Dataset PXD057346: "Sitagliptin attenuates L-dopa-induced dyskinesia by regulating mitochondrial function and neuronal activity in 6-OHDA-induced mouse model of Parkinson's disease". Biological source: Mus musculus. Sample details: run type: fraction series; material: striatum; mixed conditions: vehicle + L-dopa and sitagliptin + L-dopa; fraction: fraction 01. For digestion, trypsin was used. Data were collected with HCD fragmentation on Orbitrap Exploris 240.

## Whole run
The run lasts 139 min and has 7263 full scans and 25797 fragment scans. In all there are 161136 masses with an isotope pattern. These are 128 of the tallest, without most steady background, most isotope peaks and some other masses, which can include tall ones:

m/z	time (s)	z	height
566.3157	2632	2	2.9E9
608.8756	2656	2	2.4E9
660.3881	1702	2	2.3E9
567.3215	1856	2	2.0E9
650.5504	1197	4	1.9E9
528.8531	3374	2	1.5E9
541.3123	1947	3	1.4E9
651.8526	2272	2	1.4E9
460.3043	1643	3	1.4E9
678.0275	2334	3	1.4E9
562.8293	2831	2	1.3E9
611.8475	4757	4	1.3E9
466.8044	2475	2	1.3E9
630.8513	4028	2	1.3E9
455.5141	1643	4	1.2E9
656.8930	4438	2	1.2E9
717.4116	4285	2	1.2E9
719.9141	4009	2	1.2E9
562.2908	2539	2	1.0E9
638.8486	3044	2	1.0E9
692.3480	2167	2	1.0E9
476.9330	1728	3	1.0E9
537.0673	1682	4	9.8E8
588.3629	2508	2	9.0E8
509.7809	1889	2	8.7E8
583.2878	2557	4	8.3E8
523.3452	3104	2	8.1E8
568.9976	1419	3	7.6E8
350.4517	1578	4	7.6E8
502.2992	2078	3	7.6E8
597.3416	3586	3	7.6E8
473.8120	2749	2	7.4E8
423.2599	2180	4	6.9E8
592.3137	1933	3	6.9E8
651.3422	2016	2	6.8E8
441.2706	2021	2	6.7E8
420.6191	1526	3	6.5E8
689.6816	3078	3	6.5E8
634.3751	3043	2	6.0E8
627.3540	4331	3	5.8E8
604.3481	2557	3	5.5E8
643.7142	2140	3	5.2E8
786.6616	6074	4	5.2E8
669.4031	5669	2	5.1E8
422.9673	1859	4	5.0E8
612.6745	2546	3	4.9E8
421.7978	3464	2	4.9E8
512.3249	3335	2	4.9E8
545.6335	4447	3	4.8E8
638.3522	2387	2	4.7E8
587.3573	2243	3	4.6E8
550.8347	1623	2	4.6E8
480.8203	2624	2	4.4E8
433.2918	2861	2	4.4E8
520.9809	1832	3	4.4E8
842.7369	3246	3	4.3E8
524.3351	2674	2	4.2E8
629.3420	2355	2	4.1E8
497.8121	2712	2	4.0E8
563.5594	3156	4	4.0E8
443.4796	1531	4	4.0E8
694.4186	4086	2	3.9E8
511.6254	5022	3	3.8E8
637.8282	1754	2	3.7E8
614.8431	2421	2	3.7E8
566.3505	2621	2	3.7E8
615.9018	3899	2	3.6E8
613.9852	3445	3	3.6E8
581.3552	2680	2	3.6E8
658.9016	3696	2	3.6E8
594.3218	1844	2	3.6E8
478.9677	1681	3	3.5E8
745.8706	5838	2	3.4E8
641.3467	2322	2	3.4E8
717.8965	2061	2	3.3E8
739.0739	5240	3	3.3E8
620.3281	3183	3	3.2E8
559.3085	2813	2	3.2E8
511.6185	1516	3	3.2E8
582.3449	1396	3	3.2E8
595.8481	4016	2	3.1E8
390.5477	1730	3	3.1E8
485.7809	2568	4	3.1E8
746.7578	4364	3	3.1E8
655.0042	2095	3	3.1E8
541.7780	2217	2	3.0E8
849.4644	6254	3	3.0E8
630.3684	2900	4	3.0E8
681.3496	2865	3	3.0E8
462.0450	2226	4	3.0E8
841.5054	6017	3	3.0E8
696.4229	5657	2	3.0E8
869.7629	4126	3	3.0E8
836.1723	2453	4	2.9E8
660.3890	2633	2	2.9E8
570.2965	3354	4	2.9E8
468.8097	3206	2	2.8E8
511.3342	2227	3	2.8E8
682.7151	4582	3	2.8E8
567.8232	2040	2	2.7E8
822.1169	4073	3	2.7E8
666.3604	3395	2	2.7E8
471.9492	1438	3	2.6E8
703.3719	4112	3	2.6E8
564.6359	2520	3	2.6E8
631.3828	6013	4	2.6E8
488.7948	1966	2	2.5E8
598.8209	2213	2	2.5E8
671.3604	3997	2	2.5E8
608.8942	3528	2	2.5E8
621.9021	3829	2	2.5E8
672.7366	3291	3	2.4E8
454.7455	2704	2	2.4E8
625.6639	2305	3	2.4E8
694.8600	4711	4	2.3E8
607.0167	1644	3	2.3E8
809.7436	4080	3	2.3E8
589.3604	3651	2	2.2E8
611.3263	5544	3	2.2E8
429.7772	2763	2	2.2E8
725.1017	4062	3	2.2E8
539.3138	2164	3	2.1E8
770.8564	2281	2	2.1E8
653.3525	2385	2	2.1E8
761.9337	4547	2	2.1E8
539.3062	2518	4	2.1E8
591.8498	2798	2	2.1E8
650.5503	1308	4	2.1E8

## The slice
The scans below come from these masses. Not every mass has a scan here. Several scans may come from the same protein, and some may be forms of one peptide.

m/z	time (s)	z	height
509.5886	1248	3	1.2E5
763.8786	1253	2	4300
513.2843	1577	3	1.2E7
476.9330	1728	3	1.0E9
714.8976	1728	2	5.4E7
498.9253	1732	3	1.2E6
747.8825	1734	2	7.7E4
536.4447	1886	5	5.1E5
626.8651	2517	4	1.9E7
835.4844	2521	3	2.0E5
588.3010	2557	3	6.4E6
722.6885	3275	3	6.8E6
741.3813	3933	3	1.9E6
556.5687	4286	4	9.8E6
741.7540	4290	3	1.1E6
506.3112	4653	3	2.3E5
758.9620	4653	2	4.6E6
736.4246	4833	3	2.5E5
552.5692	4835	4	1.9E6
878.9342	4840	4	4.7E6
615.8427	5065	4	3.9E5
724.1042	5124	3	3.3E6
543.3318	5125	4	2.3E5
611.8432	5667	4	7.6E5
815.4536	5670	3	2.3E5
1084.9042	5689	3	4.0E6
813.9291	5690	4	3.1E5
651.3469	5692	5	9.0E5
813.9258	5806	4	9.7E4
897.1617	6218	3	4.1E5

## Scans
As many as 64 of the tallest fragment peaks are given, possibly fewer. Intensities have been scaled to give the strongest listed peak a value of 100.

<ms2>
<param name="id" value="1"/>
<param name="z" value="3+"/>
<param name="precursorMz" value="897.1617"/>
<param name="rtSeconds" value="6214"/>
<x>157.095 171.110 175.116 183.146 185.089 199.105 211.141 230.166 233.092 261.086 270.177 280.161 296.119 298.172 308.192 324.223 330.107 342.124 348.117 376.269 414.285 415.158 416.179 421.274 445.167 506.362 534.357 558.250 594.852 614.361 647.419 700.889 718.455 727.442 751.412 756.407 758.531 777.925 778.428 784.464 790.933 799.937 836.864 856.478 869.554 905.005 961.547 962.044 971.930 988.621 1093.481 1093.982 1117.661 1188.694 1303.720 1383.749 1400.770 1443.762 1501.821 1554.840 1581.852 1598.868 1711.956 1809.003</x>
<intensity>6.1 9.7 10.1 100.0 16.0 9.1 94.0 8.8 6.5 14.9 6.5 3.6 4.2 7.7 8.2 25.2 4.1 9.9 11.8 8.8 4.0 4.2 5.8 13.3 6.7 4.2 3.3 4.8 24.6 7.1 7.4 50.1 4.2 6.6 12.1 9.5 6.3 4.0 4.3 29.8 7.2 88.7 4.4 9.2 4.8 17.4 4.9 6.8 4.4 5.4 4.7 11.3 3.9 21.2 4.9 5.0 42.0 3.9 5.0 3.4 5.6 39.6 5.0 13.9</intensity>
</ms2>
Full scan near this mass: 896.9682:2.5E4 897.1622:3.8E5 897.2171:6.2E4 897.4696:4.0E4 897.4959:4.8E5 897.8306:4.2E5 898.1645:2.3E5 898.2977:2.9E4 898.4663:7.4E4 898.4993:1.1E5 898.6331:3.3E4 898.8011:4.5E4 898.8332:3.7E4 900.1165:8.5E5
Matched peaks: 175.12 [y1 +R] | 758.53 [y4 +K(+229.16)LI] | 988.62 [y6 +TE] | 1117.66 [y7 +E] | 1188.69 [y8 +A] | 594.85 [y8 2+] | 1303.72 [y9 +D] | 1400.77 [y10 +P] | 700.89 [y10 2+] | 1501.82 [y11 +T] | 751.41 [y11 2+] | 1598.87 [y12 +P] | 799.94 [y12 2+] | 1711.96 [y13 +L] | 856.48 [y13 2+] | 1809.00 [y14 +P] | 905.01 [y14 2+] | 961.55 [y15 2+ +L] | 261.09 [b2 +ME] | 348.12 [b3 +S] | 445.17 [b4 +P] | 558.25 [b5 +I] | 1383.75 [y10-NH3] | 1581.85 [y12-NH3] | 790.93 [y12-H2O 2+] | 330.11 [b3-H2O] | 233.09 [a2] | 157.10 [int(SP-CO)] | 171.11 [int(PT-CO)] | 183.15 [int(PI-CO)] | 185.09 [int(SP)] | 199.11 [int(PT)] | 211.14 [int(PI)] | 280.16 [int(SPI-H2O)] | 298.17 [int(SPI)] | 308.19 [int(PIP)] | 324.22 [int(IPI)] | 421.27 [int(PIPI)] | 534.36 [int(PIPIL)] | 230.17 [cleaved tag] | 962.04 [y15 2+ M+1]
Candidates, best first:
- MESPIPILPLPTPDAETEK(+229.16)LIR (confidence 99%)
From: Septin-5 (Septin5, Q9Z2Q6)

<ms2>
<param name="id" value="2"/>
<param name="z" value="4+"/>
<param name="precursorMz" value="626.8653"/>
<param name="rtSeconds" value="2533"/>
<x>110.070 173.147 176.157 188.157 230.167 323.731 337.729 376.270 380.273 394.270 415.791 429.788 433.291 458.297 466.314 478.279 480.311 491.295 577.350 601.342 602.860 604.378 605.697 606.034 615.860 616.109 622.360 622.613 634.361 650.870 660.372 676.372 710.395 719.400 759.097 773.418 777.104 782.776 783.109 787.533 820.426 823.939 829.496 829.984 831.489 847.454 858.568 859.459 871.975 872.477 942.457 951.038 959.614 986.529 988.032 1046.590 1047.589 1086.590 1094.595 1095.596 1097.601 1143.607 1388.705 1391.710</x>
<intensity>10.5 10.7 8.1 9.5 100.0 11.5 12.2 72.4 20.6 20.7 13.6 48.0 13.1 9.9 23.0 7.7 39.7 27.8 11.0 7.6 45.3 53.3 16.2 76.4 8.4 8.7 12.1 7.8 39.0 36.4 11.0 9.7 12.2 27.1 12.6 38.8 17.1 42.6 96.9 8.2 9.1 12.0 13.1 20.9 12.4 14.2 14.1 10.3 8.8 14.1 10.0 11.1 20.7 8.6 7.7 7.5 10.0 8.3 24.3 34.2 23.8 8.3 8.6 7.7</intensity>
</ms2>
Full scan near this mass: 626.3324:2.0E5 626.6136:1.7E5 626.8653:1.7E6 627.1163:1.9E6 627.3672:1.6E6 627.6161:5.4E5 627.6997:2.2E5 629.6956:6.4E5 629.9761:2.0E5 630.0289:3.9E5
Matched peaks: 376.27 [y1 +K(+229.16)] | 491.30 [y2 +D] | 604.38 [y3 +I] | 719.40 [y4 +D] | 847.45 [y5 +Q] | 602.86 [y6 2+ +K(+229.16)] | 660.37 [y7 2+ +D] | 773.42 [y9 2+ +PE] | 823.94 [y10 2+ +T] | 859.46 [y11 2+ +A] | 337.73 [b2 2+ +(+229.16)-SK(+229.16)] | 787.53 [b3 +L] | 394.27 [b3 2+] | 858.57 [b4 +A] | 429.79 [b4 2+] | 959.61 [b5 +T] | 480.31 [b5 2+] | 650.87 [b8 2+ +PED] | 829.50 [b9 2+ +K(+229.16)] | 951.04 [b11 2+ +QD] | 634.36 [b11 3+] | 710.40 [b13 3+ +ID] | 622.36 [precursor-H2O 4+] | 622.61 [precursor-NH3 4+] | 601.34 [int(DK(+229.16)Q)] | 942.46 [int(PEDK(+229.16)QD)] | 230.17 [cleaved tag]
Candidates, best first:
- (+229.16)-SK(+229.16)LATPEDK(+229.16)QDIDK(+229.16) (confidence 99%)
From: Septin-5 (Septin5, Q9Z2Q6)

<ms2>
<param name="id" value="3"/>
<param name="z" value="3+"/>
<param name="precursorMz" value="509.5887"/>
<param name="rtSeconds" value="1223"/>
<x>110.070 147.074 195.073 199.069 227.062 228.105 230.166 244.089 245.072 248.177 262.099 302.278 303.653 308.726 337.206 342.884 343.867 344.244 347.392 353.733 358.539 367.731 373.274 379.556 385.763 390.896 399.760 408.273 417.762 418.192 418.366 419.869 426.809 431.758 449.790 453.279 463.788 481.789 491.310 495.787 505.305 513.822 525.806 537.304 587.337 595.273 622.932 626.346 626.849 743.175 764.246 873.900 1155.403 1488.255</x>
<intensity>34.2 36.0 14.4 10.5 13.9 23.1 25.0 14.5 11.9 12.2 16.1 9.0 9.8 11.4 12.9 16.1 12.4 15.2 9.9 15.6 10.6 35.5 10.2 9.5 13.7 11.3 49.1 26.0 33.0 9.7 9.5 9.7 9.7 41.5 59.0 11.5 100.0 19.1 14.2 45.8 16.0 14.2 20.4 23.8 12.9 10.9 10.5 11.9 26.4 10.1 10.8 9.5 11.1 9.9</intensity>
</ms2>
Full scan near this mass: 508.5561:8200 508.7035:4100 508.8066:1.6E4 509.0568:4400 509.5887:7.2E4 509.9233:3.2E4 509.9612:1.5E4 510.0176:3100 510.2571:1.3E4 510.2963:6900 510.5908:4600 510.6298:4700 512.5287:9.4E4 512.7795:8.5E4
Matched peaks: 147.07 [y1 +Q] | 262.10 [y2 +D] | 367.73 [b2 2+ +(+229.16)-M(+15.99)K(+229.16)] | 431.76 [b3 2+ +Q] | 495.79 [b4 2+ +Q] | 244.09 [y2-H2O] | 245.07 [y2-NH3] | 230.17 [cleaved tag]
Candidates, best first:
- (+229.16)-M(+15.99)K(+229.16)QQM(+15.99)QDQ (confidence 99%)
From: Septin-5 (Septin5, Q9Z2Q6)

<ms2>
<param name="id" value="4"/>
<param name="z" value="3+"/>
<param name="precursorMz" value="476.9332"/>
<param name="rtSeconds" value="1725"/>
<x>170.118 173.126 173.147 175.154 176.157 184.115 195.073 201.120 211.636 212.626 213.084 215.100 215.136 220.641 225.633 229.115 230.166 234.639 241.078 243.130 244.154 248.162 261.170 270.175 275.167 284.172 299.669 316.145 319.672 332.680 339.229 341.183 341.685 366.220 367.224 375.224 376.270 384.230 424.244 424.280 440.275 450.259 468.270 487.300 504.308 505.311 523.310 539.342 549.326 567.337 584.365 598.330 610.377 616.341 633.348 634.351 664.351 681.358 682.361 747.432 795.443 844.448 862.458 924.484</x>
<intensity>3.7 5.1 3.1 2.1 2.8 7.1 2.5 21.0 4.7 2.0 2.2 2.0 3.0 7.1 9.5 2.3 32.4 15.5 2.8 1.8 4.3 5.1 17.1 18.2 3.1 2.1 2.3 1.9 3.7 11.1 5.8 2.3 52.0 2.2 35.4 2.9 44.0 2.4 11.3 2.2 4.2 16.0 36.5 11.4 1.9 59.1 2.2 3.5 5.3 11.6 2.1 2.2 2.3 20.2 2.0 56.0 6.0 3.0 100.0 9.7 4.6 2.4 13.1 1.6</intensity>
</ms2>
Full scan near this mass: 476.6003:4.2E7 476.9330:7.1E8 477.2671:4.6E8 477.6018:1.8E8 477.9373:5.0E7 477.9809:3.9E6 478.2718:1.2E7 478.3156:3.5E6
Matched peaks: 376.27 [y1 +K(+229.16)] | 505.31 [y2 +E] | 634.35 [y3 +E] | 747.43 [y4 +I] | 862.46 [y5 +D] | 367.22 [b1 +(+229.16)-H] | 184.12 [b1 2+] | 468.27 [b2 +T] | 234.64 [b2 2+] | 567.34 [b3 +V] | 284.17 [b3 2+] | 682.36 [b4 +D] | 341.69 [b4 2+] | 795.44 [b5 +I] | 924.48 [b6 +E] | 487.30 [y2-H2O] | 244.15 [y2-H2O 2+] | 616.34 [y3-H2O] | 844.45 [y5-H2O] | 450.26 [b2-H2O] | 225.63 [b2-H2O 2+] | 549.33 [b3-H2O] | 275.17 [b3-H2O 2+] | 664.35 [b4-H2O] | 332.68 [b4-H2O 2+] | 339.23 [a1] | 440.28 [a2] | 539.34 [a3] | 173.13 [int(TV-CO)] | 201.12 [int(TV)] | 215.10 [int(VD)] | 215.14 [int(IE-CO)] | 229.12 [int(DI)] | 243.13 [int(IE)] | 316.15 [int(TVD)] | 230.17 [cleaved tag]
Candidates, best first:
- (+229.16)-HTVDIEEK(+229.16) (confidence 99%)
From: Septin-5 (Septin5, Q9Z2Q6)

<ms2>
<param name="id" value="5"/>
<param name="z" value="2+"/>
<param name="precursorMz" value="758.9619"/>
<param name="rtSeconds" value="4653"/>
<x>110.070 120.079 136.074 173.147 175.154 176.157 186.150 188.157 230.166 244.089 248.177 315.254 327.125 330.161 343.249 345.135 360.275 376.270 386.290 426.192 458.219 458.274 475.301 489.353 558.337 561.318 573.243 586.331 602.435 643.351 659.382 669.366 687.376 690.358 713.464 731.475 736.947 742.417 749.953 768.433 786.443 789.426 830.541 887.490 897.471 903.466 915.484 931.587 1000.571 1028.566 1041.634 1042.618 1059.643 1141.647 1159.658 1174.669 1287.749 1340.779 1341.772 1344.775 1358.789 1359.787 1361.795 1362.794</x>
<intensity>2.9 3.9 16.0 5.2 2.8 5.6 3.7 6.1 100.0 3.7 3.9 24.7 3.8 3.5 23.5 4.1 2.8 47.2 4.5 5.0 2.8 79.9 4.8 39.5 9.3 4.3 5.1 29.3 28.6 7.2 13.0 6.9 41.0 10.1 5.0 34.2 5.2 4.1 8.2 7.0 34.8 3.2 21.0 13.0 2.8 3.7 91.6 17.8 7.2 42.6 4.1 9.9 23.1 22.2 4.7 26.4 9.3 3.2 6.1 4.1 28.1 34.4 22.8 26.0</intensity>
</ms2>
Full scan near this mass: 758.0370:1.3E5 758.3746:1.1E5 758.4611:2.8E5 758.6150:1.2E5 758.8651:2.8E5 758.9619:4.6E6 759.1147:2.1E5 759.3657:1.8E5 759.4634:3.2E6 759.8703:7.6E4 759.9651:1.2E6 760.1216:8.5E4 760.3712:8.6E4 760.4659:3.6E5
Matched peaks: 376.27 [y1 +K(+229.16)] | 489.35 [y2 +L] | 602.44 [y3 +I] | 731.48 [y4 +E] | 830.54 [y5 +V] | 931.59 [y6 +T] | 1059.64 [y7 +Q] | 1174.67 [y8 +N(+0.98)] | 343.25 [b1 +(+229.16)-I] | 458.27 [b2 +N(+0.98)] | 586.33 [b3 +Q] | 687.38 [b4 +T] | 786.44 [b5 +V] | 915.48 [b6 +E] | 1028.57 [b7 +I] | 1141.65 [b8 +L] | 713.46 [y4-H2O] | 1041.63 [y7-H2O] | 1042.62 [y7-NH3] | 669.37 [b4-H2O] | 768.43 [b5-H2O] | 897.47 [b6-H2O] | 315.25 [a1] | 558.34 [a3] | 659.38 [a4] | 887.49 [a6] | 1000.57 [a7] | 749.95 [precursor-H2O 2+] | 244.09 [int(N(+0.98)Q)] | 327.13 [int(N(+0.98)QT-H2O)] | 330.16 [int(TVE)] | 345.14 [int(N(+0.98)QT)] | 458.22 [int(QTVE)] | 230.17 [cleaved tag]
Candidates, best first:
- (+229.16)-IN(+0.98)QTVEILK(+229.16) (confidence 99%)
From: Septin-5 (Septin5, Q9Z2Q6)

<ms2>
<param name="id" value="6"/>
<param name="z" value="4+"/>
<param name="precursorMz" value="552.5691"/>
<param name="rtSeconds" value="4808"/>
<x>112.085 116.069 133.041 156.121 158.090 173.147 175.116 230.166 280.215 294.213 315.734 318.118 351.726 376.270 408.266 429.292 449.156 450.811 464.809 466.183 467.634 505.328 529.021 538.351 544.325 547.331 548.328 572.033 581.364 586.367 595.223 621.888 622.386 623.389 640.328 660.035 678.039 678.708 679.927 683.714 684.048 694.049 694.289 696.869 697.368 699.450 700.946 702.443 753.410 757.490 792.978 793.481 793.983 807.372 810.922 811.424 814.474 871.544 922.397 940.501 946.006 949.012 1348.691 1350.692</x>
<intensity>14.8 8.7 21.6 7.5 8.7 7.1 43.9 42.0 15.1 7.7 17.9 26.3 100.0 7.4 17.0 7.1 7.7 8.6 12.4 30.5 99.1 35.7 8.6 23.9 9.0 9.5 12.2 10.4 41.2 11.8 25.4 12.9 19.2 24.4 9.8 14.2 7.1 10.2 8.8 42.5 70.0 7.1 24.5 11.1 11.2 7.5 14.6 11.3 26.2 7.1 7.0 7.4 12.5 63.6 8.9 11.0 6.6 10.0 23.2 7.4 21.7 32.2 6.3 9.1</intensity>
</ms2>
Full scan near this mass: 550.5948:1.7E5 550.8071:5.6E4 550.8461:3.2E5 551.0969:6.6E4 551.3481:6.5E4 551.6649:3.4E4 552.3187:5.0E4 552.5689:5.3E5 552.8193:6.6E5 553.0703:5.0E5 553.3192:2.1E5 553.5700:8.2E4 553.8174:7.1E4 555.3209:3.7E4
Matched peaks: 175.12 [y1 +R] | 466.18 [y3 +MC(+57.02)] | 595.22 [y4 +E] | 694.29 [y5 +V] | 807.37 [y6 +L] | 922.40 [y7 +D] | 640.33 [y8 2+ +K(+229.16)] | 696.87 [y9 2+ +L] | 753.41 [y10 2+ +I] | 810.92 [y11 2+ +D] | 294.21 [b1 2+ +(+229.16)-K(+229.16)] | 702.44 [b2 +D] | 351.73 [b2 2+] | 408.27 [b3 2+ +I] | 464.81 [b4 2+ +L] | 429.29 [b5 3+ +K(+229.16)] | 700.95 [b6 2+ +D] | 467.63 [b6 3+] | 757.49 [b7 2+ +L] | 505.33 [b7 3+] | 538.35 [b8 3+ +V] | 871.54 [b9 2+ +E] | 581.36 [b9 3+] | 158.09 [y1-NH3] | 318.12 [y2-NH3] | 449.16 [y3-NH3] | 586.37 [int(LK(+229.16)D)] | 699.45 [int(DILK(+229.16))] | 112.09 [immonium R-NH3] | 133.04 [immonium C(cam)] | 230.17 [cleaved tag] | 697.37 [y9 2+ M+1] | 811.42 [y11 2+ M+1]
Candidates, best first:
- (+229.16)-K(+229.16)DILK(+229.16)DLVEMC(+57.02)R (confidence 99%)
From: Vacuolar protein sorting-associated protein 35 (Vps35, Q9EQH3)

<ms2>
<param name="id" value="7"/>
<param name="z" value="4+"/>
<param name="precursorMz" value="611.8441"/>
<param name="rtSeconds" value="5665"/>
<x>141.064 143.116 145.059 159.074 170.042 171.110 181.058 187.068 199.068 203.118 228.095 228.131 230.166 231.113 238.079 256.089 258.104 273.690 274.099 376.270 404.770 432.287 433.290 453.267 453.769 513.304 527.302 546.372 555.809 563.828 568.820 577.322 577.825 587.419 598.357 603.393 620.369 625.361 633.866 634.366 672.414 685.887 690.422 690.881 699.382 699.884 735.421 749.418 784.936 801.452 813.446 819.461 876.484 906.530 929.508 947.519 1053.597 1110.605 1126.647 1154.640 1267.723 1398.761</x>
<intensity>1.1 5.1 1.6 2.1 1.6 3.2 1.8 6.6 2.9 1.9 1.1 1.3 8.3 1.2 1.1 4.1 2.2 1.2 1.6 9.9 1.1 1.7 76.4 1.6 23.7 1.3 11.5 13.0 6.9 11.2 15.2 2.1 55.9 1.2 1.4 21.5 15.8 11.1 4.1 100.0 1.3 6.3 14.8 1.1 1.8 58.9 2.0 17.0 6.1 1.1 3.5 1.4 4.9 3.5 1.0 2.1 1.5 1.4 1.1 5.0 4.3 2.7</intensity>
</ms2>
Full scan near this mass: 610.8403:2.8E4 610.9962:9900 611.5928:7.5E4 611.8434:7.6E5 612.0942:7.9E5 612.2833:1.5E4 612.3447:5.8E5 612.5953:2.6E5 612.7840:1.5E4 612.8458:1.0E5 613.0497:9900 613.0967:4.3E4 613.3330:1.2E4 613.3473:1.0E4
Matched peaks: 376.27 [y1 +K(+229.16)] | 433.29 [y2 +G] | 546.37 [y3 +L] | 273.69 [y3 2+] | 603.39 [y4 +G] | 690.42 [y5 +S] | 819.46 [y6 +E] | 876.48 [y7 +G] | 947.52 [y8 +A] | 587.42 [b1 +(+229.16)-K(+229.16)] | 906.53 [b4 +GFD] | 453.77 [b4 2+] | 1053.60 [b5 +F] | 527.30 [b5 2+] | 1154.64 [b6 +T] | 577.83 [b6 2+] | 1267.72 [b7 +L] | 634.37 [b7 2+] | 1398.76 [b8 +M] | 699.88 [b8 2+] | 749.42 [b9 2+ +V] | 784.94 [b10 2+ +A] | 813.45 [b11 2+ +G] | 672.41 [y5-H2O] | 801.45 [y6-H2O] | 929.51 [y8-H2O] | 568.82 [b6-H2O 2+] | 625.36 [b7-H2O 2+] | 690.88 [b8-H2O 2+] | 1126.65 [a6] | 143.12 [int(VA-CO)] | 145.06 [int(SG)] | 159.07 [int(GE-CO)] | 171.11 [int(VA)] | 187.07 [int(GE)] | 203.12 [int(MV-CO)] | 228.13 [int(VAG)] | 231.11 [int(MV)] | 256.09 [int(GES-H2O)] | 258.10 [int(AGE)] | 274.10 [int(GES)] | 230.17 [cleaved tag]
Candidates, best first:
- (+229.16)-K(+229.16)GFDFTLMVAGESGLGK(+229.16) (confidence 99%)
From: Septin-5 (Septin5, Q9Z2Q6) (or a close relative)

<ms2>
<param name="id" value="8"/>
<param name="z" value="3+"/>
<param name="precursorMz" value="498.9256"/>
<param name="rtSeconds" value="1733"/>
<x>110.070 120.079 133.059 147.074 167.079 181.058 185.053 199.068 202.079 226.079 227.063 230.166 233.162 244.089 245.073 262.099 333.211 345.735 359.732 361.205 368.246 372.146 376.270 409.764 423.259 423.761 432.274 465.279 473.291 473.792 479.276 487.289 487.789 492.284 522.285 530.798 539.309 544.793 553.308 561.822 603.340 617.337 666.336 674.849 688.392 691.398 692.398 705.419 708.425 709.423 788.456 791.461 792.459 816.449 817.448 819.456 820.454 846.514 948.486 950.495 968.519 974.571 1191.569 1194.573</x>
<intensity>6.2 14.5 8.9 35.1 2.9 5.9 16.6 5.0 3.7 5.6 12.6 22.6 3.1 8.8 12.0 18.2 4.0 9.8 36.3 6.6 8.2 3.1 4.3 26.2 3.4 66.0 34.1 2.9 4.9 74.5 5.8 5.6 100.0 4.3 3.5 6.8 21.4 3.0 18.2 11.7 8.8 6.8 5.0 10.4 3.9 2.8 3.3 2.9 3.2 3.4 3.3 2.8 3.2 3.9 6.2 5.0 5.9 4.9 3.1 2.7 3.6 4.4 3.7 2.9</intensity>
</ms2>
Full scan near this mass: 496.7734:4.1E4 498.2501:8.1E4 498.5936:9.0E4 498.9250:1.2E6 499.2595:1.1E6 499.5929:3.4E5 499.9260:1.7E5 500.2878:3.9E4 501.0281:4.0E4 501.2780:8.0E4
Matched peaks: 147.07 [y1 +Q] | 262.10 [y2 +D] | 361.21 [b1 +(+229.16)-M] | 359.73 [b2 2+ +K(+229.16)] | 846.51 [b3 +Q] | 423.76 [b3 2+] | 974.57 [b4 +Q] | 487.79 [b4 2+] | 553.31 [b5 2+ +M] | 617.34 [b6 2+ +Q] | 674.85 [b7 2+ +D] | 244.09 [y2-H2O] | 245.07 [y2-NH3] | 372.15 [y3-H2O] | 479.28 [b4-NH3 2+] | 544.79 [b5-NH3 2+] | 666.34 [b7-NH3 2+] | 333.21 [a1] | 230.17 [cleaved tag]
Candidates, best first:
- (+229.16)-MK(+229.16)QQMQDQ (confidence 99%)
From: Septin-5 (Septin5, Q9Z2Q6)

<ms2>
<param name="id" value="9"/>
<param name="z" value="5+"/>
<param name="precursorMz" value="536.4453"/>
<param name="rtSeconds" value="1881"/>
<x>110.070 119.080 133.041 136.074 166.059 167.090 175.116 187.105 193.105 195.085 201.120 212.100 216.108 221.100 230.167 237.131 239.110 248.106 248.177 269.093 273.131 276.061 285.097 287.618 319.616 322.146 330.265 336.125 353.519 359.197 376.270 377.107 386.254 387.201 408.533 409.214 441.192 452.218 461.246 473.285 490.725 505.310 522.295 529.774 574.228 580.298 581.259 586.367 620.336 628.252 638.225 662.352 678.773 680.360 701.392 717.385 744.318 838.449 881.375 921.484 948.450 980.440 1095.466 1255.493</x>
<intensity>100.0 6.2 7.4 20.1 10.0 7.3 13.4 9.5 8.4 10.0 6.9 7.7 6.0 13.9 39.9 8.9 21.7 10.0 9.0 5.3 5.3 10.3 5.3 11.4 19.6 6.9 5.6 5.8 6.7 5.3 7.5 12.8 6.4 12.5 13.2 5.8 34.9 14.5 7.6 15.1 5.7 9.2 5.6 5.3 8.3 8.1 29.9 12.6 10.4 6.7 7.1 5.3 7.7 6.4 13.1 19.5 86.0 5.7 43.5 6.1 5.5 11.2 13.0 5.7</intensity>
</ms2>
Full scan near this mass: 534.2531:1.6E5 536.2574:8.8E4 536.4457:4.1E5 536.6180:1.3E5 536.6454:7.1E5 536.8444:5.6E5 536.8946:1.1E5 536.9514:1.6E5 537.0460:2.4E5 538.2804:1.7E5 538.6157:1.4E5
Matched peaks: 175.12 [y1 +R] | 452.22 [y3 +NY] | 581.26 [y4 +E] | 744.32 [y5 +Y] | 881.38 [y6 +H] | 441.19 [y6 2+] | 980.44 [y7 +V] | 490.73 [y7 2+] | 1095.47 [y8 +D] | 1255.49 [y9 +C(+57.02)] | 628.25 [y9 2+] | 678.77 [y10 2+ +T] | 239.11 [b2 +TH] | 638.23 [b5 +M(+15.99)HD] | 319.62 [b5 2+] | 408.53 [b8 3+ +LK(+229.16)D] | 221.10 [b2-H2O] | 322.15 [b3-CH4SO] | 574.23 [b5-CH4SO] | 201.12 [int(VT)] | 237.13 [int(VH)] | 276.06 [int(C(+57.02)D)] | 285.10 [int(HM(+15.99))] | 377.11 [int(TC(+57.02)D)] | 473.29 [int(K(+229.16)D)] | 586.37 [int(DLK(+229.16))] | 701.39 [int(DLK(+229.16)D)] | 110.07 [immonium H] | 133.04 [immonium C(cam)] | 136.07 [immonium Y] | 230.17 [cleaved tag]
Candidates, best first:
- THM(+15.99)HDLK(+229.16)DVTC(+57.02)DVHYENYR (confidence 95%)
From: Septin-5 (Septin5, Q9Z2Q6)

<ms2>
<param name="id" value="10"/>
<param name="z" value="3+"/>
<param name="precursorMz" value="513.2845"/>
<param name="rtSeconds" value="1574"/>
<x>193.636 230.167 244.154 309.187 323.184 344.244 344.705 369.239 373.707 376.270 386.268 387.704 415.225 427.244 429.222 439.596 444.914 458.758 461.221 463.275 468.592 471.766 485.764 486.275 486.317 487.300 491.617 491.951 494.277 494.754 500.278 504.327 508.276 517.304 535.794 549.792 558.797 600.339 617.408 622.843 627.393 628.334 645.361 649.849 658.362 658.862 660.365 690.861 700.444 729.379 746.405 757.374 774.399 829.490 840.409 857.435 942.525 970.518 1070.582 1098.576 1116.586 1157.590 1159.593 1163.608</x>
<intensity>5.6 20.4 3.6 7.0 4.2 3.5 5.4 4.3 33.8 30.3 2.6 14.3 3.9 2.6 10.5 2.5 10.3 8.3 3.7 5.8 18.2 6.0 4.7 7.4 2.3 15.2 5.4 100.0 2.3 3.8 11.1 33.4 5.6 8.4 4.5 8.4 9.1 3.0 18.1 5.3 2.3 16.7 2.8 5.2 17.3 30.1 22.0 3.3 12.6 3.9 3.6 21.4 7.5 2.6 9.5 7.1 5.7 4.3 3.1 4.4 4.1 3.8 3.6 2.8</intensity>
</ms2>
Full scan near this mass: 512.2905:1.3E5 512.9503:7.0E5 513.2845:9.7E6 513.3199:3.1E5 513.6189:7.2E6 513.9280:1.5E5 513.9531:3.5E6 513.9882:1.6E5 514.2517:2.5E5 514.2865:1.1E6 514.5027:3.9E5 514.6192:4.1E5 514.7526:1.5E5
Matched peaks: 376.27 [y1 +K(+229.16)] | 504.33 [y2 +Q] | 617.41 [y3 +L] | 386.27 [b1 +(+229.16)-R] | 193.64 [b1 2+] | 517.30 [b2 +M] | 645.36 [b3 +Q] | 323.18 [b3 2+] | 774.40 [b4 +E] | 387.70 [b4 2+] | 461.22 [b5 2+ +M(+15.99)] | 486.32 [y2-H2O] | 487.30 [y2-NH3] | 244.15 [y2-NH3 2+] | 700.44 [y4-CH4SO] | 829.49 [y5-CH4SO] | 500.28 [b2-NH3] | 628.33 [b3-NH3] | 757.37 [b4-NH3] | 857.44 [b5-CH4SO] | 970.52 [b6-CH4SO] | 1098.58 [b7-CH4SO] | 746.41 [a4] | 491.95 [precursor-CH4SO 3+] | 230.17 [cleaved tag]
Candidates, best first:
- (+229.16)-RMQEM(+15.99)LQK(+229.16) (confidence 99%)
From: Septin-5 (Septin5, Q9Z2Q6)

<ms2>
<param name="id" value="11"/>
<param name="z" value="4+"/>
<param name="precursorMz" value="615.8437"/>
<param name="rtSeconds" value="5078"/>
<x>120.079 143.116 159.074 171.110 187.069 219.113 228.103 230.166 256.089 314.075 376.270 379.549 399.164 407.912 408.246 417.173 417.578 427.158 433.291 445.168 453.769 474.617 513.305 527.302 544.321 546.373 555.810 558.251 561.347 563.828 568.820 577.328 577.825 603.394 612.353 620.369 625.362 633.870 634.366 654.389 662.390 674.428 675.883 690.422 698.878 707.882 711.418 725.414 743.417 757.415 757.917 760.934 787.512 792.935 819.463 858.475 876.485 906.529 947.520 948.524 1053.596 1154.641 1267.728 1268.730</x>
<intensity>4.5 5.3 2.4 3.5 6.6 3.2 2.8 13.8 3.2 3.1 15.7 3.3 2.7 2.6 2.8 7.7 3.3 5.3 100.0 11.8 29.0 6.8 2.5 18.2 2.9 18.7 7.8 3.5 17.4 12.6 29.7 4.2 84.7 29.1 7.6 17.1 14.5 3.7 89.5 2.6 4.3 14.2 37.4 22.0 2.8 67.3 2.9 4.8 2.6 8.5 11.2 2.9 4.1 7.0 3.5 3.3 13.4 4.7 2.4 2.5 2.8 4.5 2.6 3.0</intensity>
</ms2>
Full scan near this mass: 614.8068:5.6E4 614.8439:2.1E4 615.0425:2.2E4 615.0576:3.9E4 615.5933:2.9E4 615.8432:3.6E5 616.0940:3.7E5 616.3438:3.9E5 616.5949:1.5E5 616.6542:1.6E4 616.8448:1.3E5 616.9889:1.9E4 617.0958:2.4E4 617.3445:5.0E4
Relative to scan 7, the neutral mass is about 16.00 Da heavier. Recurring here: that scan's y1, y2, y3, y4, y5, y6, y7 and y8. Moved by the same mass, divided by the ion's charge: that scan's b8 2+ to 707.88, b9 2+ to 757.42, b10 2+ to 792.94.
Matched peaks: 376.27 [y1 +K(+229.16)] | 433.29 [y2 +G] | 546.37 [y3 +L] | 603.39 [y4 +G] | 690.42 [y5 +S] | 819.46 [y6 +E] | 876.49 [y7 +G] | 947.52 [y8 +A] | 906.53 [b4] | 453.77 [b4 2+] | 1053.60 [b5 +F] | 527.30 [b5 2+] | 1154.64 [b6 +T] | 577.83 [b6 2+] | 1267.73 [b7 +L] | 634.37 [b7 2+] | 707.88 [b8 2+ +M(+15.99)] | 757.42 [b9 2+ +V] | 792.94 [b10 2+ +A] | 858.48 [y7-H2O] | 568.82 [b6-H2O 2+] | 625.36 [b7-H2O 2+] | 698.88 [b8-H2O 2+] | 143.12 [int(VA-CO)] | 159.07 [int(GE-CO)] | 171.11 [int(VA)] | 187.07 [int(GE)] | 120.08 [immonium F] | 230.17 [cleaved tag] | 757.92 [b9 2+ M+1] | 948.52 [y8 M+1] | 1268.73 [b7 M+1]
Candidates, best first:
- (+229.16)-K(+229.16)GFDFTLM(+15.99)VAGESGLGK(+229.16) (confidence 99%)
From: Septin-5 (Septin5, Q9Z2Q6) (or a close relative)

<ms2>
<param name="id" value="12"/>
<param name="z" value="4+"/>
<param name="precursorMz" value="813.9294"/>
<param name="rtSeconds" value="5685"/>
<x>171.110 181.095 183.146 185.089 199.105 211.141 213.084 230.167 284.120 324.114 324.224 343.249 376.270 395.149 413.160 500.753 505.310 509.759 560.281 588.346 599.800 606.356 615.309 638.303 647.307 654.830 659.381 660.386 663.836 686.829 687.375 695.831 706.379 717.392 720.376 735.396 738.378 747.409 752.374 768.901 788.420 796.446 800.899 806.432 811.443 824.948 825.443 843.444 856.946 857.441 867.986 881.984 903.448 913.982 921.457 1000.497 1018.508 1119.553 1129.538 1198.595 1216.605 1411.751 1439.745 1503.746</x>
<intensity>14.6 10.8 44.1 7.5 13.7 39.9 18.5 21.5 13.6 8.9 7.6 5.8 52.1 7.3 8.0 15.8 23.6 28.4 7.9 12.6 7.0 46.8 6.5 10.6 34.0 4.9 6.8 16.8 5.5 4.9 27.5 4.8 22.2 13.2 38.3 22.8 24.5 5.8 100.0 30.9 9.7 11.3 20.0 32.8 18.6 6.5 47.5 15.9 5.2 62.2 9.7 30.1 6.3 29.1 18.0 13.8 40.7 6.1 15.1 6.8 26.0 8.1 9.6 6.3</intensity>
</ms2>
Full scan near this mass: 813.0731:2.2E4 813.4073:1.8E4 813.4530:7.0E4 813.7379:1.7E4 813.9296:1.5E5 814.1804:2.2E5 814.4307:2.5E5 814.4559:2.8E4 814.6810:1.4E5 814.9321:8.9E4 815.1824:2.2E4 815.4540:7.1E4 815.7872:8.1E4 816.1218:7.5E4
Matched peaks: 376.27 [y1 +K(+229.16)] | 505.31 [y2 +E] | 606.36 [y3 +T] | 735.40 [y4 +E] | 806.43 [y5 +A] | 921.46 [y6 +D] | 1018.51 [y7 +P] | 509.76 [y7 2+] | 1119.55 [y8 +T] | 560.28 [y8 2+] | 1216.61 [y9 +P] | 343.25 [b1 +(+229.16)-L] | 687.38 [b4 +TQD] | 647.31 [b9 2+] | 695.83 [b10 2+ +P] | 1503.75 [b11 +I] | 752.37 [b11 2+] | 800.90 [b12 2+ +P] | 857.44 [b13 2+ +I] | 913.98 [b14 2+ +L] | 588.35 [y3-H2O] | 717.39 [y4-H2O] | 788.42 [y5-H2O] | 903.45 [y6-H2O] | 1000.50 [y7-H2O] | 500.75 [y7-H2O 2+] | 1198.60 [y9-H2O] | 599.80 [y9-H2O 2+] | 638.30 [b9-H2O 2+] | 686.83 [b10-H2O 2+] | 1439.75 [b11-CH4SO] | 659.38 [a4] | 171.11 [int(PT-CO)] | 181.10 [int(PT-H2O)] | 183.15 [int(PI-CO)] | 185.09 [int(SP)] | 199.11 [int(PT)] | 211.14 [int(PI)] | 213.08 [int(PD)] | 284.12 [int(PDA)] | 324.22 [int(IPI)] | 413.16 [int(PDAE)] | 230.17 [cleaved tag]
Candidates, best first:
- (+229.16)-LTQDSRM(+15.99)ESPIPILPLPTPDAETEK(+229.16) (confidence 99%)
From: Septin-5 (Septin5, Q9Z2Q6)

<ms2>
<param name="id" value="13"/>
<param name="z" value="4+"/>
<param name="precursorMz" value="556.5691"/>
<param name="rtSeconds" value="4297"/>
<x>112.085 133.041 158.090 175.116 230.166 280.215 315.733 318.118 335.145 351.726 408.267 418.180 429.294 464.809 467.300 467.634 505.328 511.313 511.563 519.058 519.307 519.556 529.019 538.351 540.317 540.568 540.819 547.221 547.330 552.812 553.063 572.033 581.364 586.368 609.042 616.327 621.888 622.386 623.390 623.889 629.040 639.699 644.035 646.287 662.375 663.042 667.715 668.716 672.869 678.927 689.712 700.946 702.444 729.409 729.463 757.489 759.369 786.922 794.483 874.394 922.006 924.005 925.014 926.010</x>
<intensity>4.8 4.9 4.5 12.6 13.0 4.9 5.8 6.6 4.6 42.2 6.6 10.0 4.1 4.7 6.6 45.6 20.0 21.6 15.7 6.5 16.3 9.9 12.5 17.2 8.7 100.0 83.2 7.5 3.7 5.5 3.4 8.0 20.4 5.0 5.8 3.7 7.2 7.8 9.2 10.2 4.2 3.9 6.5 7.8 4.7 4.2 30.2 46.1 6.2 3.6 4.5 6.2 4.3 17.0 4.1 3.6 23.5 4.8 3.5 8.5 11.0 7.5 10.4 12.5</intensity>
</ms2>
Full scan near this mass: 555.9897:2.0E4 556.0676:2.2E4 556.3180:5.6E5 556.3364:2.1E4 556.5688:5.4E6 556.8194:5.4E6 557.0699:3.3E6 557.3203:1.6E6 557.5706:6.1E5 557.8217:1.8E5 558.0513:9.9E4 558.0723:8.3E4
Against scan 6, this peptide measures about 16.00 Da heavier. The peaks in common include scan 6's b5 3+, b6 2+, b6 3+, b7 2+, b7 3+, b8 3+, b9 3+ and y1.
Matched peaks: 175.12 [y1 +R] | 335.15 [y2 +C(+57.02)] | 702.44 [b2 +(+229.16)-K(+229.16)D] | 351.73 [b2 2+] | 408.27 [b3 2+ +I] | 464.81 [b4 2+ +L] | 429.29 [b5 3+ +K(+229.16)] | 700.95 [b6 2+ +D] | 467.63 [b6 3+] | 757.49 [b7 2+ +L] | 505.33 [b7 3+] | 538.35 [b8 3+ +V] | 581.36 [b9 3+ +E] | 158.09 [y1-NH3] | 318.12 [y2-NH3] | 418.18 [y3-CH4SO] | 547.22 [y4-CH4SO] | 646.29 [y5-CH4SO] | 759.37 [y6-CH4SO] | 874.39 [y7-CH4SO] | 540.57 [precursor-CH4SO 4+] | 586.37 [int(LK(+229.16)D)] | 112.09 [immonium R-NH3] | 133.04 [immonium C(cam)] | 230.17 [cleaved tag] | 540.82 [precursor-CH4SO 4+ M+1]
Candidates, best first:
- (+229.16)-K(+229.16)DILK(+229.16)DLVEM(+15.99)C(+57.02)R (confidence 99%)
From: Vacuolar protein sorting-associated protein 35 (Vps35, Q9EQH3)

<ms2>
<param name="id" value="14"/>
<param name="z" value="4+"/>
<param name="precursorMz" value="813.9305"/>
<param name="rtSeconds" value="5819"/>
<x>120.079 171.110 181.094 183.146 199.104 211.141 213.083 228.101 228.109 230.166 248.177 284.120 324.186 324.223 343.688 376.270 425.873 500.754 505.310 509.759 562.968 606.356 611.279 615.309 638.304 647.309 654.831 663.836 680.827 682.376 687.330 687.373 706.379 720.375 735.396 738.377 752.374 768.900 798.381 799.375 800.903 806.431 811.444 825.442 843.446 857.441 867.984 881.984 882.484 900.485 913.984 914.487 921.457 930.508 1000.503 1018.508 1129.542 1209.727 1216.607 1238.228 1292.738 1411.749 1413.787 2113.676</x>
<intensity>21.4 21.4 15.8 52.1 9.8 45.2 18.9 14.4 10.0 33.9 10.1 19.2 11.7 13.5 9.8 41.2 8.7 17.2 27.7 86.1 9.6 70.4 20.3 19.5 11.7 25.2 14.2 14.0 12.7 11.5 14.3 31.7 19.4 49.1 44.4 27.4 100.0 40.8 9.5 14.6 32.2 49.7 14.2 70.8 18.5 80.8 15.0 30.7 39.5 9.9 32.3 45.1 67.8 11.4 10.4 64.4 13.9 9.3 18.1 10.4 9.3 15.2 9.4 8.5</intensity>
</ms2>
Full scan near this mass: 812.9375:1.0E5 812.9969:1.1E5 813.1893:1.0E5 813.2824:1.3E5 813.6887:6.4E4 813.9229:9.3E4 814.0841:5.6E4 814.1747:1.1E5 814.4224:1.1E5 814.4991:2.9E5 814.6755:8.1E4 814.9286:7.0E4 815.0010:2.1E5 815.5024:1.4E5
Same precursor as scan 12, but 2 min later. Shared peaks include that scan's y2, y3, y4, y5, y6, y7, y7 2+ and y9.
Matched peaks: 376.27 [y1 +K(+229.16)] | 505.31 [y2 +E] | 606.36 [y3 +T] | 735.40 [y4 +E] | 806.43 [y5 +A] | 921.46 [y6 +D] | 1018.51 [y7 +P] | 509.76 [y7 2+] | 1216.61 [y9 +PT] | 687.37 [b4] | 930.51 [b6 +SR] | 647.31 [b9 2+ +M(+15.99)ES] | 752.37 [b11 2+ +PI] | 800.90 [b12 2+ +P] | 857.44 [b13 2+ +I] | 913.98 [b14 2+ +L] | 1000.50 [y7-H2O] | 500.75 [y7-H2O 2+] | 638.30 [b9-H2O 2+] | 171.11 [int(PT-CO)] | 181.09 [int(PT-H2O)] | 183.15 [int(PI-CO)] | 199.10 [int(PT)] | 211.14 [int(PI)] | 213.08 [int(PD)] | 284.12 [int(PDA)] | 324.22 [int(IPI)] | 230.17 [cleaved tag] | 914.49 [b14 2+ M+1]
Candidates, best first:
- (+229.16)-LTQDSRM(+15.99)ESPIPILPLPTPDAETEK(+229.16) (confidence 99%)
From: Septin-5 (Septin5, Q9Z2Q6)

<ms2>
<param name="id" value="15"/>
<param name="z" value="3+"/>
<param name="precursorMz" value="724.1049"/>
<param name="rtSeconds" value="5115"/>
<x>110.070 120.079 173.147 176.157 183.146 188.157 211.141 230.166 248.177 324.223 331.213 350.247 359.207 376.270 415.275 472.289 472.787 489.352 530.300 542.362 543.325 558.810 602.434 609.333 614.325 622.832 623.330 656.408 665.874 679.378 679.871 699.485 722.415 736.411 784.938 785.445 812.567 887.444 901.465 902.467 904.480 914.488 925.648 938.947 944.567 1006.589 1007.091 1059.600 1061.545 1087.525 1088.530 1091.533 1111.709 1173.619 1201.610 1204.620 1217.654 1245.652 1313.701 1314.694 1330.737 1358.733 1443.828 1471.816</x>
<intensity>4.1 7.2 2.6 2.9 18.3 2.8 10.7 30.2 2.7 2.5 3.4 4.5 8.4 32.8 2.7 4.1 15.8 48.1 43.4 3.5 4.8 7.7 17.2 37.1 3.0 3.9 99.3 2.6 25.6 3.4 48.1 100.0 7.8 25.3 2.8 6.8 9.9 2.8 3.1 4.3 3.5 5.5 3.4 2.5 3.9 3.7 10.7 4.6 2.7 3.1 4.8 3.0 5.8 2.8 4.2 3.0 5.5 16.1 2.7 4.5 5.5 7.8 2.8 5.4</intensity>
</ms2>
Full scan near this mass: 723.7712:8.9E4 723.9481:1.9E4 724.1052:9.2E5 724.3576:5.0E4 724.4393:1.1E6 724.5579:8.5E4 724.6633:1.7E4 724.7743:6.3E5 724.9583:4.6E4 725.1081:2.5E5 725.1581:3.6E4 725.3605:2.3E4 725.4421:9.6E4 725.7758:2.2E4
Matched peaks: 376.27 [y1 +K(+229.16)] | 489.35 [y2 +L] | 602.43 [y3 +I] | 699.49 [y4 +P] | 350.25 [y4 2+] | 812.57 [y5 +L] | 925.65 [y6 +L] | 1111.71 [y8 +GE] | 359.21 [b1 +(+229.16)-E] | 472.29 [b2 +L] | 415.28 [b3 2+ +K(+229.16)] | 944.57 [b4 +D] | 472.79 [b4 2+] | 1059.60 [b5 +N(+0.98)] | 530.30 [b5 2+] | 558.81 [b6 2+ +G] | 1245.65 [b7 +E] | 623.33 [b7 2+] | 1358.73 [b8 +L] | 679.87 [b8 2+] | 1471.82 [b9 +L] | 736.41 [b9 2+] | 784.94 [b10 2+ +P] | 614.33 [b7-H2O 2+] | 331.21 [a1] | 1217.65 [a7] | 1330.74 [a8] | 1443.83 [a9] | 183.15 [int(LP-CO)] | 211.14 [int(LP)] | 324.22 [int(LLP)] | 230.17 [cleaved tag]
Candidates, best first:
- (+229.16)-ELK(+229.16)DN(+0.98)GELLPILK(+229.16) (confidence 99%)
From: Glutaredoxin-3 (Glrx3, Q9CQM9)

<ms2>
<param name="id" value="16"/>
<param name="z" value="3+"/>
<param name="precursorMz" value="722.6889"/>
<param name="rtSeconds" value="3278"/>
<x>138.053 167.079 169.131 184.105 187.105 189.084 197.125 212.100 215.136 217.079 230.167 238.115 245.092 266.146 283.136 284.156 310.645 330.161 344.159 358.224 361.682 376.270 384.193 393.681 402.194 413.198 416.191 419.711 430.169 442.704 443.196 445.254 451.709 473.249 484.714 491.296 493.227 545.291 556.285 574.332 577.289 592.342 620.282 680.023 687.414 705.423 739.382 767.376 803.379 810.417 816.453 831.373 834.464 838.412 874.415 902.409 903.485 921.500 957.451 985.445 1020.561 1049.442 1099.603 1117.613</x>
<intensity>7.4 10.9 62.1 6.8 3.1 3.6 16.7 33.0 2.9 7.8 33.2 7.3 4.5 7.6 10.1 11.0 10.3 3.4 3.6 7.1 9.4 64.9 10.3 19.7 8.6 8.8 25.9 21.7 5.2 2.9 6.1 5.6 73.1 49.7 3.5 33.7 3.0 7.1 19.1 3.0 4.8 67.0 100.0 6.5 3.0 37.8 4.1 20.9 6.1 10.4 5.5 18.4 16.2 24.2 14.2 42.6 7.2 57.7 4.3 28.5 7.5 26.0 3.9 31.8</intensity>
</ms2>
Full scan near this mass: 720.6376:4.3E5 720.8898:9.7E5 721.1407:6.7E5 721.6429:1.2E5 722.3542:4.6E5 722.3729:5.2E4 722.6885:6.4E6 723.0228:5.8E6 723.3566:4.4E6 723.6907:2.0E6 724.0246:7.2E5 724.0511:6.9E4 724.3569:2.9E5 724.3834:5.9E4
Matched peaks: 376.27 [y1 +K(+229.16)] | 491.30 [y2 +D] | 592.34 [y3 +T] | 705.42 [y4 +L] | 834.46 [y5 +E] | 921.50 [y6 +S] | 1020.56 [y7 +V] | 1117.61 [y8 +P] | 358.22 [b1 +(+229.16)-Q] | 473.25 [b2 +D] | 620.28 [b3 +M(+15.99)] | 831.37 [b5 +PN] | 902.41 [b6 +A] | 1049.44 [b7 +M(+15.99)] | 574.33 [y3-H2O] | 687.41 [y4-H2O] | 816.45 [y5-H2O] | 903.49 [y6-H2O] | 1099.60 [y8-H2O] | 556.29 [b3-CH4SO] | 767.38 [b5-CH4SO] | 838.41 [b6-CH4SO] | 985.45 [b7-CH4SO] | 445.25 [a2] | 803.38 [a5] | 874.42 [a6] | 169.13 [int(PV-CO)] | 184.11 [int(PN-CO)] | 187.11 [int(VS)] | 189.08 [int(SE-CO)] | 197.13 [int(PV)] | 212.10 [int(PN)] | 215.14 [int(LT)] | 217.08 [int(SE)] | 245.09 [int(M(+15.99)P)] | 266.15 [int(PVS-H2O)] | 283.14 [int(PNA)] | 284.16 [int(PVS)] | 330.16 [int(SEL)] | 344.16 [int(M(+15.99)PV)] | 413.20 [int(PVSE)] | 430.17 [int(M(+15.99)PNA)] | 230.17 [cleaved tag]
Candidates, best first:
- (+229.16)-QDM(+15.99)PNAM(+15.99)PVSELTDK(+229.16) (confidence 99%)
From: ADP-ribosylation factor 5 (Arf5, P84084)

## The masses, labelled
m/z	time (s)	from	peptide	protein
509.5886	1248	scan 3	(+229.16)-M(+15.99)K(+229.16)QQM(+15.99)QDQ	Septin5
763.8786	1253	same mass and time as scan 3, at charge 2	(+229.16)-M(+15.99)K(+229.16)QQM(+15.99)QDQ	Septin5
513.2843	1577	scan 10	(+229.16)-RMQEM(+15.99)LQK(+229.16)	Septin5
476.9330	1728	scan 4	(+229.16)-HTVDIEEK(+229.16)	Septin5
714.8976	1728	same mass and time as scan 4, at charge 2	(+229.16)-HTVDIEEK(+229.16)	Septin5
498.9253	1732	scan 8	(+229.16)-MK(+229.16)QQMQDQ	Septin5
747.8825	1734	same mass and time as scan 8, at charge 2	(+229.16)-MK(+229.16)QQMQDQ	Septin5
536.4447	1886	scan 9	THM(+15.99)HDLK(+229.16)DVTC(+57.02)DVHYENYR	Septin5
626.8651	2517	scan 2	(+229.16)-SK(+229.16)LATPEDK(+229.16)QDIDK(+229.16)	Septin5
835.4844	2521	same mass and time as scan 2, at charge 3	(+229.16)-SK(+229.16)LATPEDK(+229.16)QDIDK(+229.16)	Septin5
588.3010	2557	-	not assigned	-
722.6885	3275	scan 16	(+229.16)-QDM(+15.99)PNAM(+15.99)PVSELTDK(+229.16)	Arf5
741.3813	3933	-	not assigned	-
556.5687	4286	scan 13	(+229.16)-K(+229.16)DILK(+229.16)DLVEM(+15.99)C(+57.02)R	Vps35
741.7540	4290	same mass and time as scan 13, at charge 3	(+229.16)-K(+229.16)DILK(+229.16)DLVEM(+15.99)C(+57.02)R	Vps35
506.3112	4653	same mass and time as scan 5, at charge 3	(+229.16)-IN(+0.98)QTVEILK(+229.16)	Septin5
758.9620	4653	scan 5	(+229.16)-IN(+0.98)QTVEILK(+229.16)	Septin5
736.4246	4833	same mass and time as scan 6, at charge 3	(+229.16)-K(+229.16)DILK(+229.16)DLVEMC(+57.02)R	Vps35
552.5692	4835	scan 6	(+229.16)-K(+229.16)DILK(+229.16)DLVEMC(+57.02)R	Vps35
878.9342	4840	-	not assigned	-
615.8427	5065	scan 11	(+229.16)-K(+229.16)GFDFTLM(+15.99)VAGESGLGK(+229.16)	Septin5 (or a close relative)
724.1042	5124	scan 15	(+229.16)-ELK(+229.16)DN(+0.98)GELLPILK(+229.16)	Glrx3
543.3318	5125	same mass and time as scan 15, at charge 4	(+229.16)-ELK(+229.16)DN(+0.98)GELLPILK(+229.16)	Glrx3
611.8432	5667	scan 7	(+229.16)-K(+229.16)GFDFTLMVAGESGLGK(+229.16)	Septin5 (or a close relative)
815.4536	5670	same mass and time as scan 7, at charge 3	(+229.16)-K(+229.16)GFDFTLMVAGESGLGK(+229.16)	Septin5 (or a close relative)
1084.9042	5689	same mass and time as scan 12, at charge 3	(+229.16)-LTQDSRM(+15.99)ESPIPILPLPTPDAETEK(+229.16)	Septin5
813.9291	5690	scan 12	(+229.16)-LTQDSRM(+15.99)ESPIPILPLPTPDAETEK(+229.16)	Septin5
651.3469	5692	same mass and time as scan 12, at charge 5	(+229.16)-LTQDSRM(+15.99)ESPIPILPLPTPDAETEK(+229.16)	Septin5
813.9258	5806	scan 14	(+229.16)-LTQDSRM(+15.99)ESPIPILPLPTPDAETEK(+229.16)	Septin5
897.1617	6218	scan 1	MESPIPILPLPTPDAETEK(+229.16)LIR	Septin5

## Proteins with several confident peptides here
- Scans 1, 2, 3, 4, 5, 7, 8, 9, 10, 11, 12 and 14: 9 peptides of Septin-5 (Septin5, Q9Z2Q6). These scans cover residues 9-22, 41-57, 82-98, 290-308, 319-346 and 354-369 of its 369 residues. 1 of the peptides could also come from a close relative.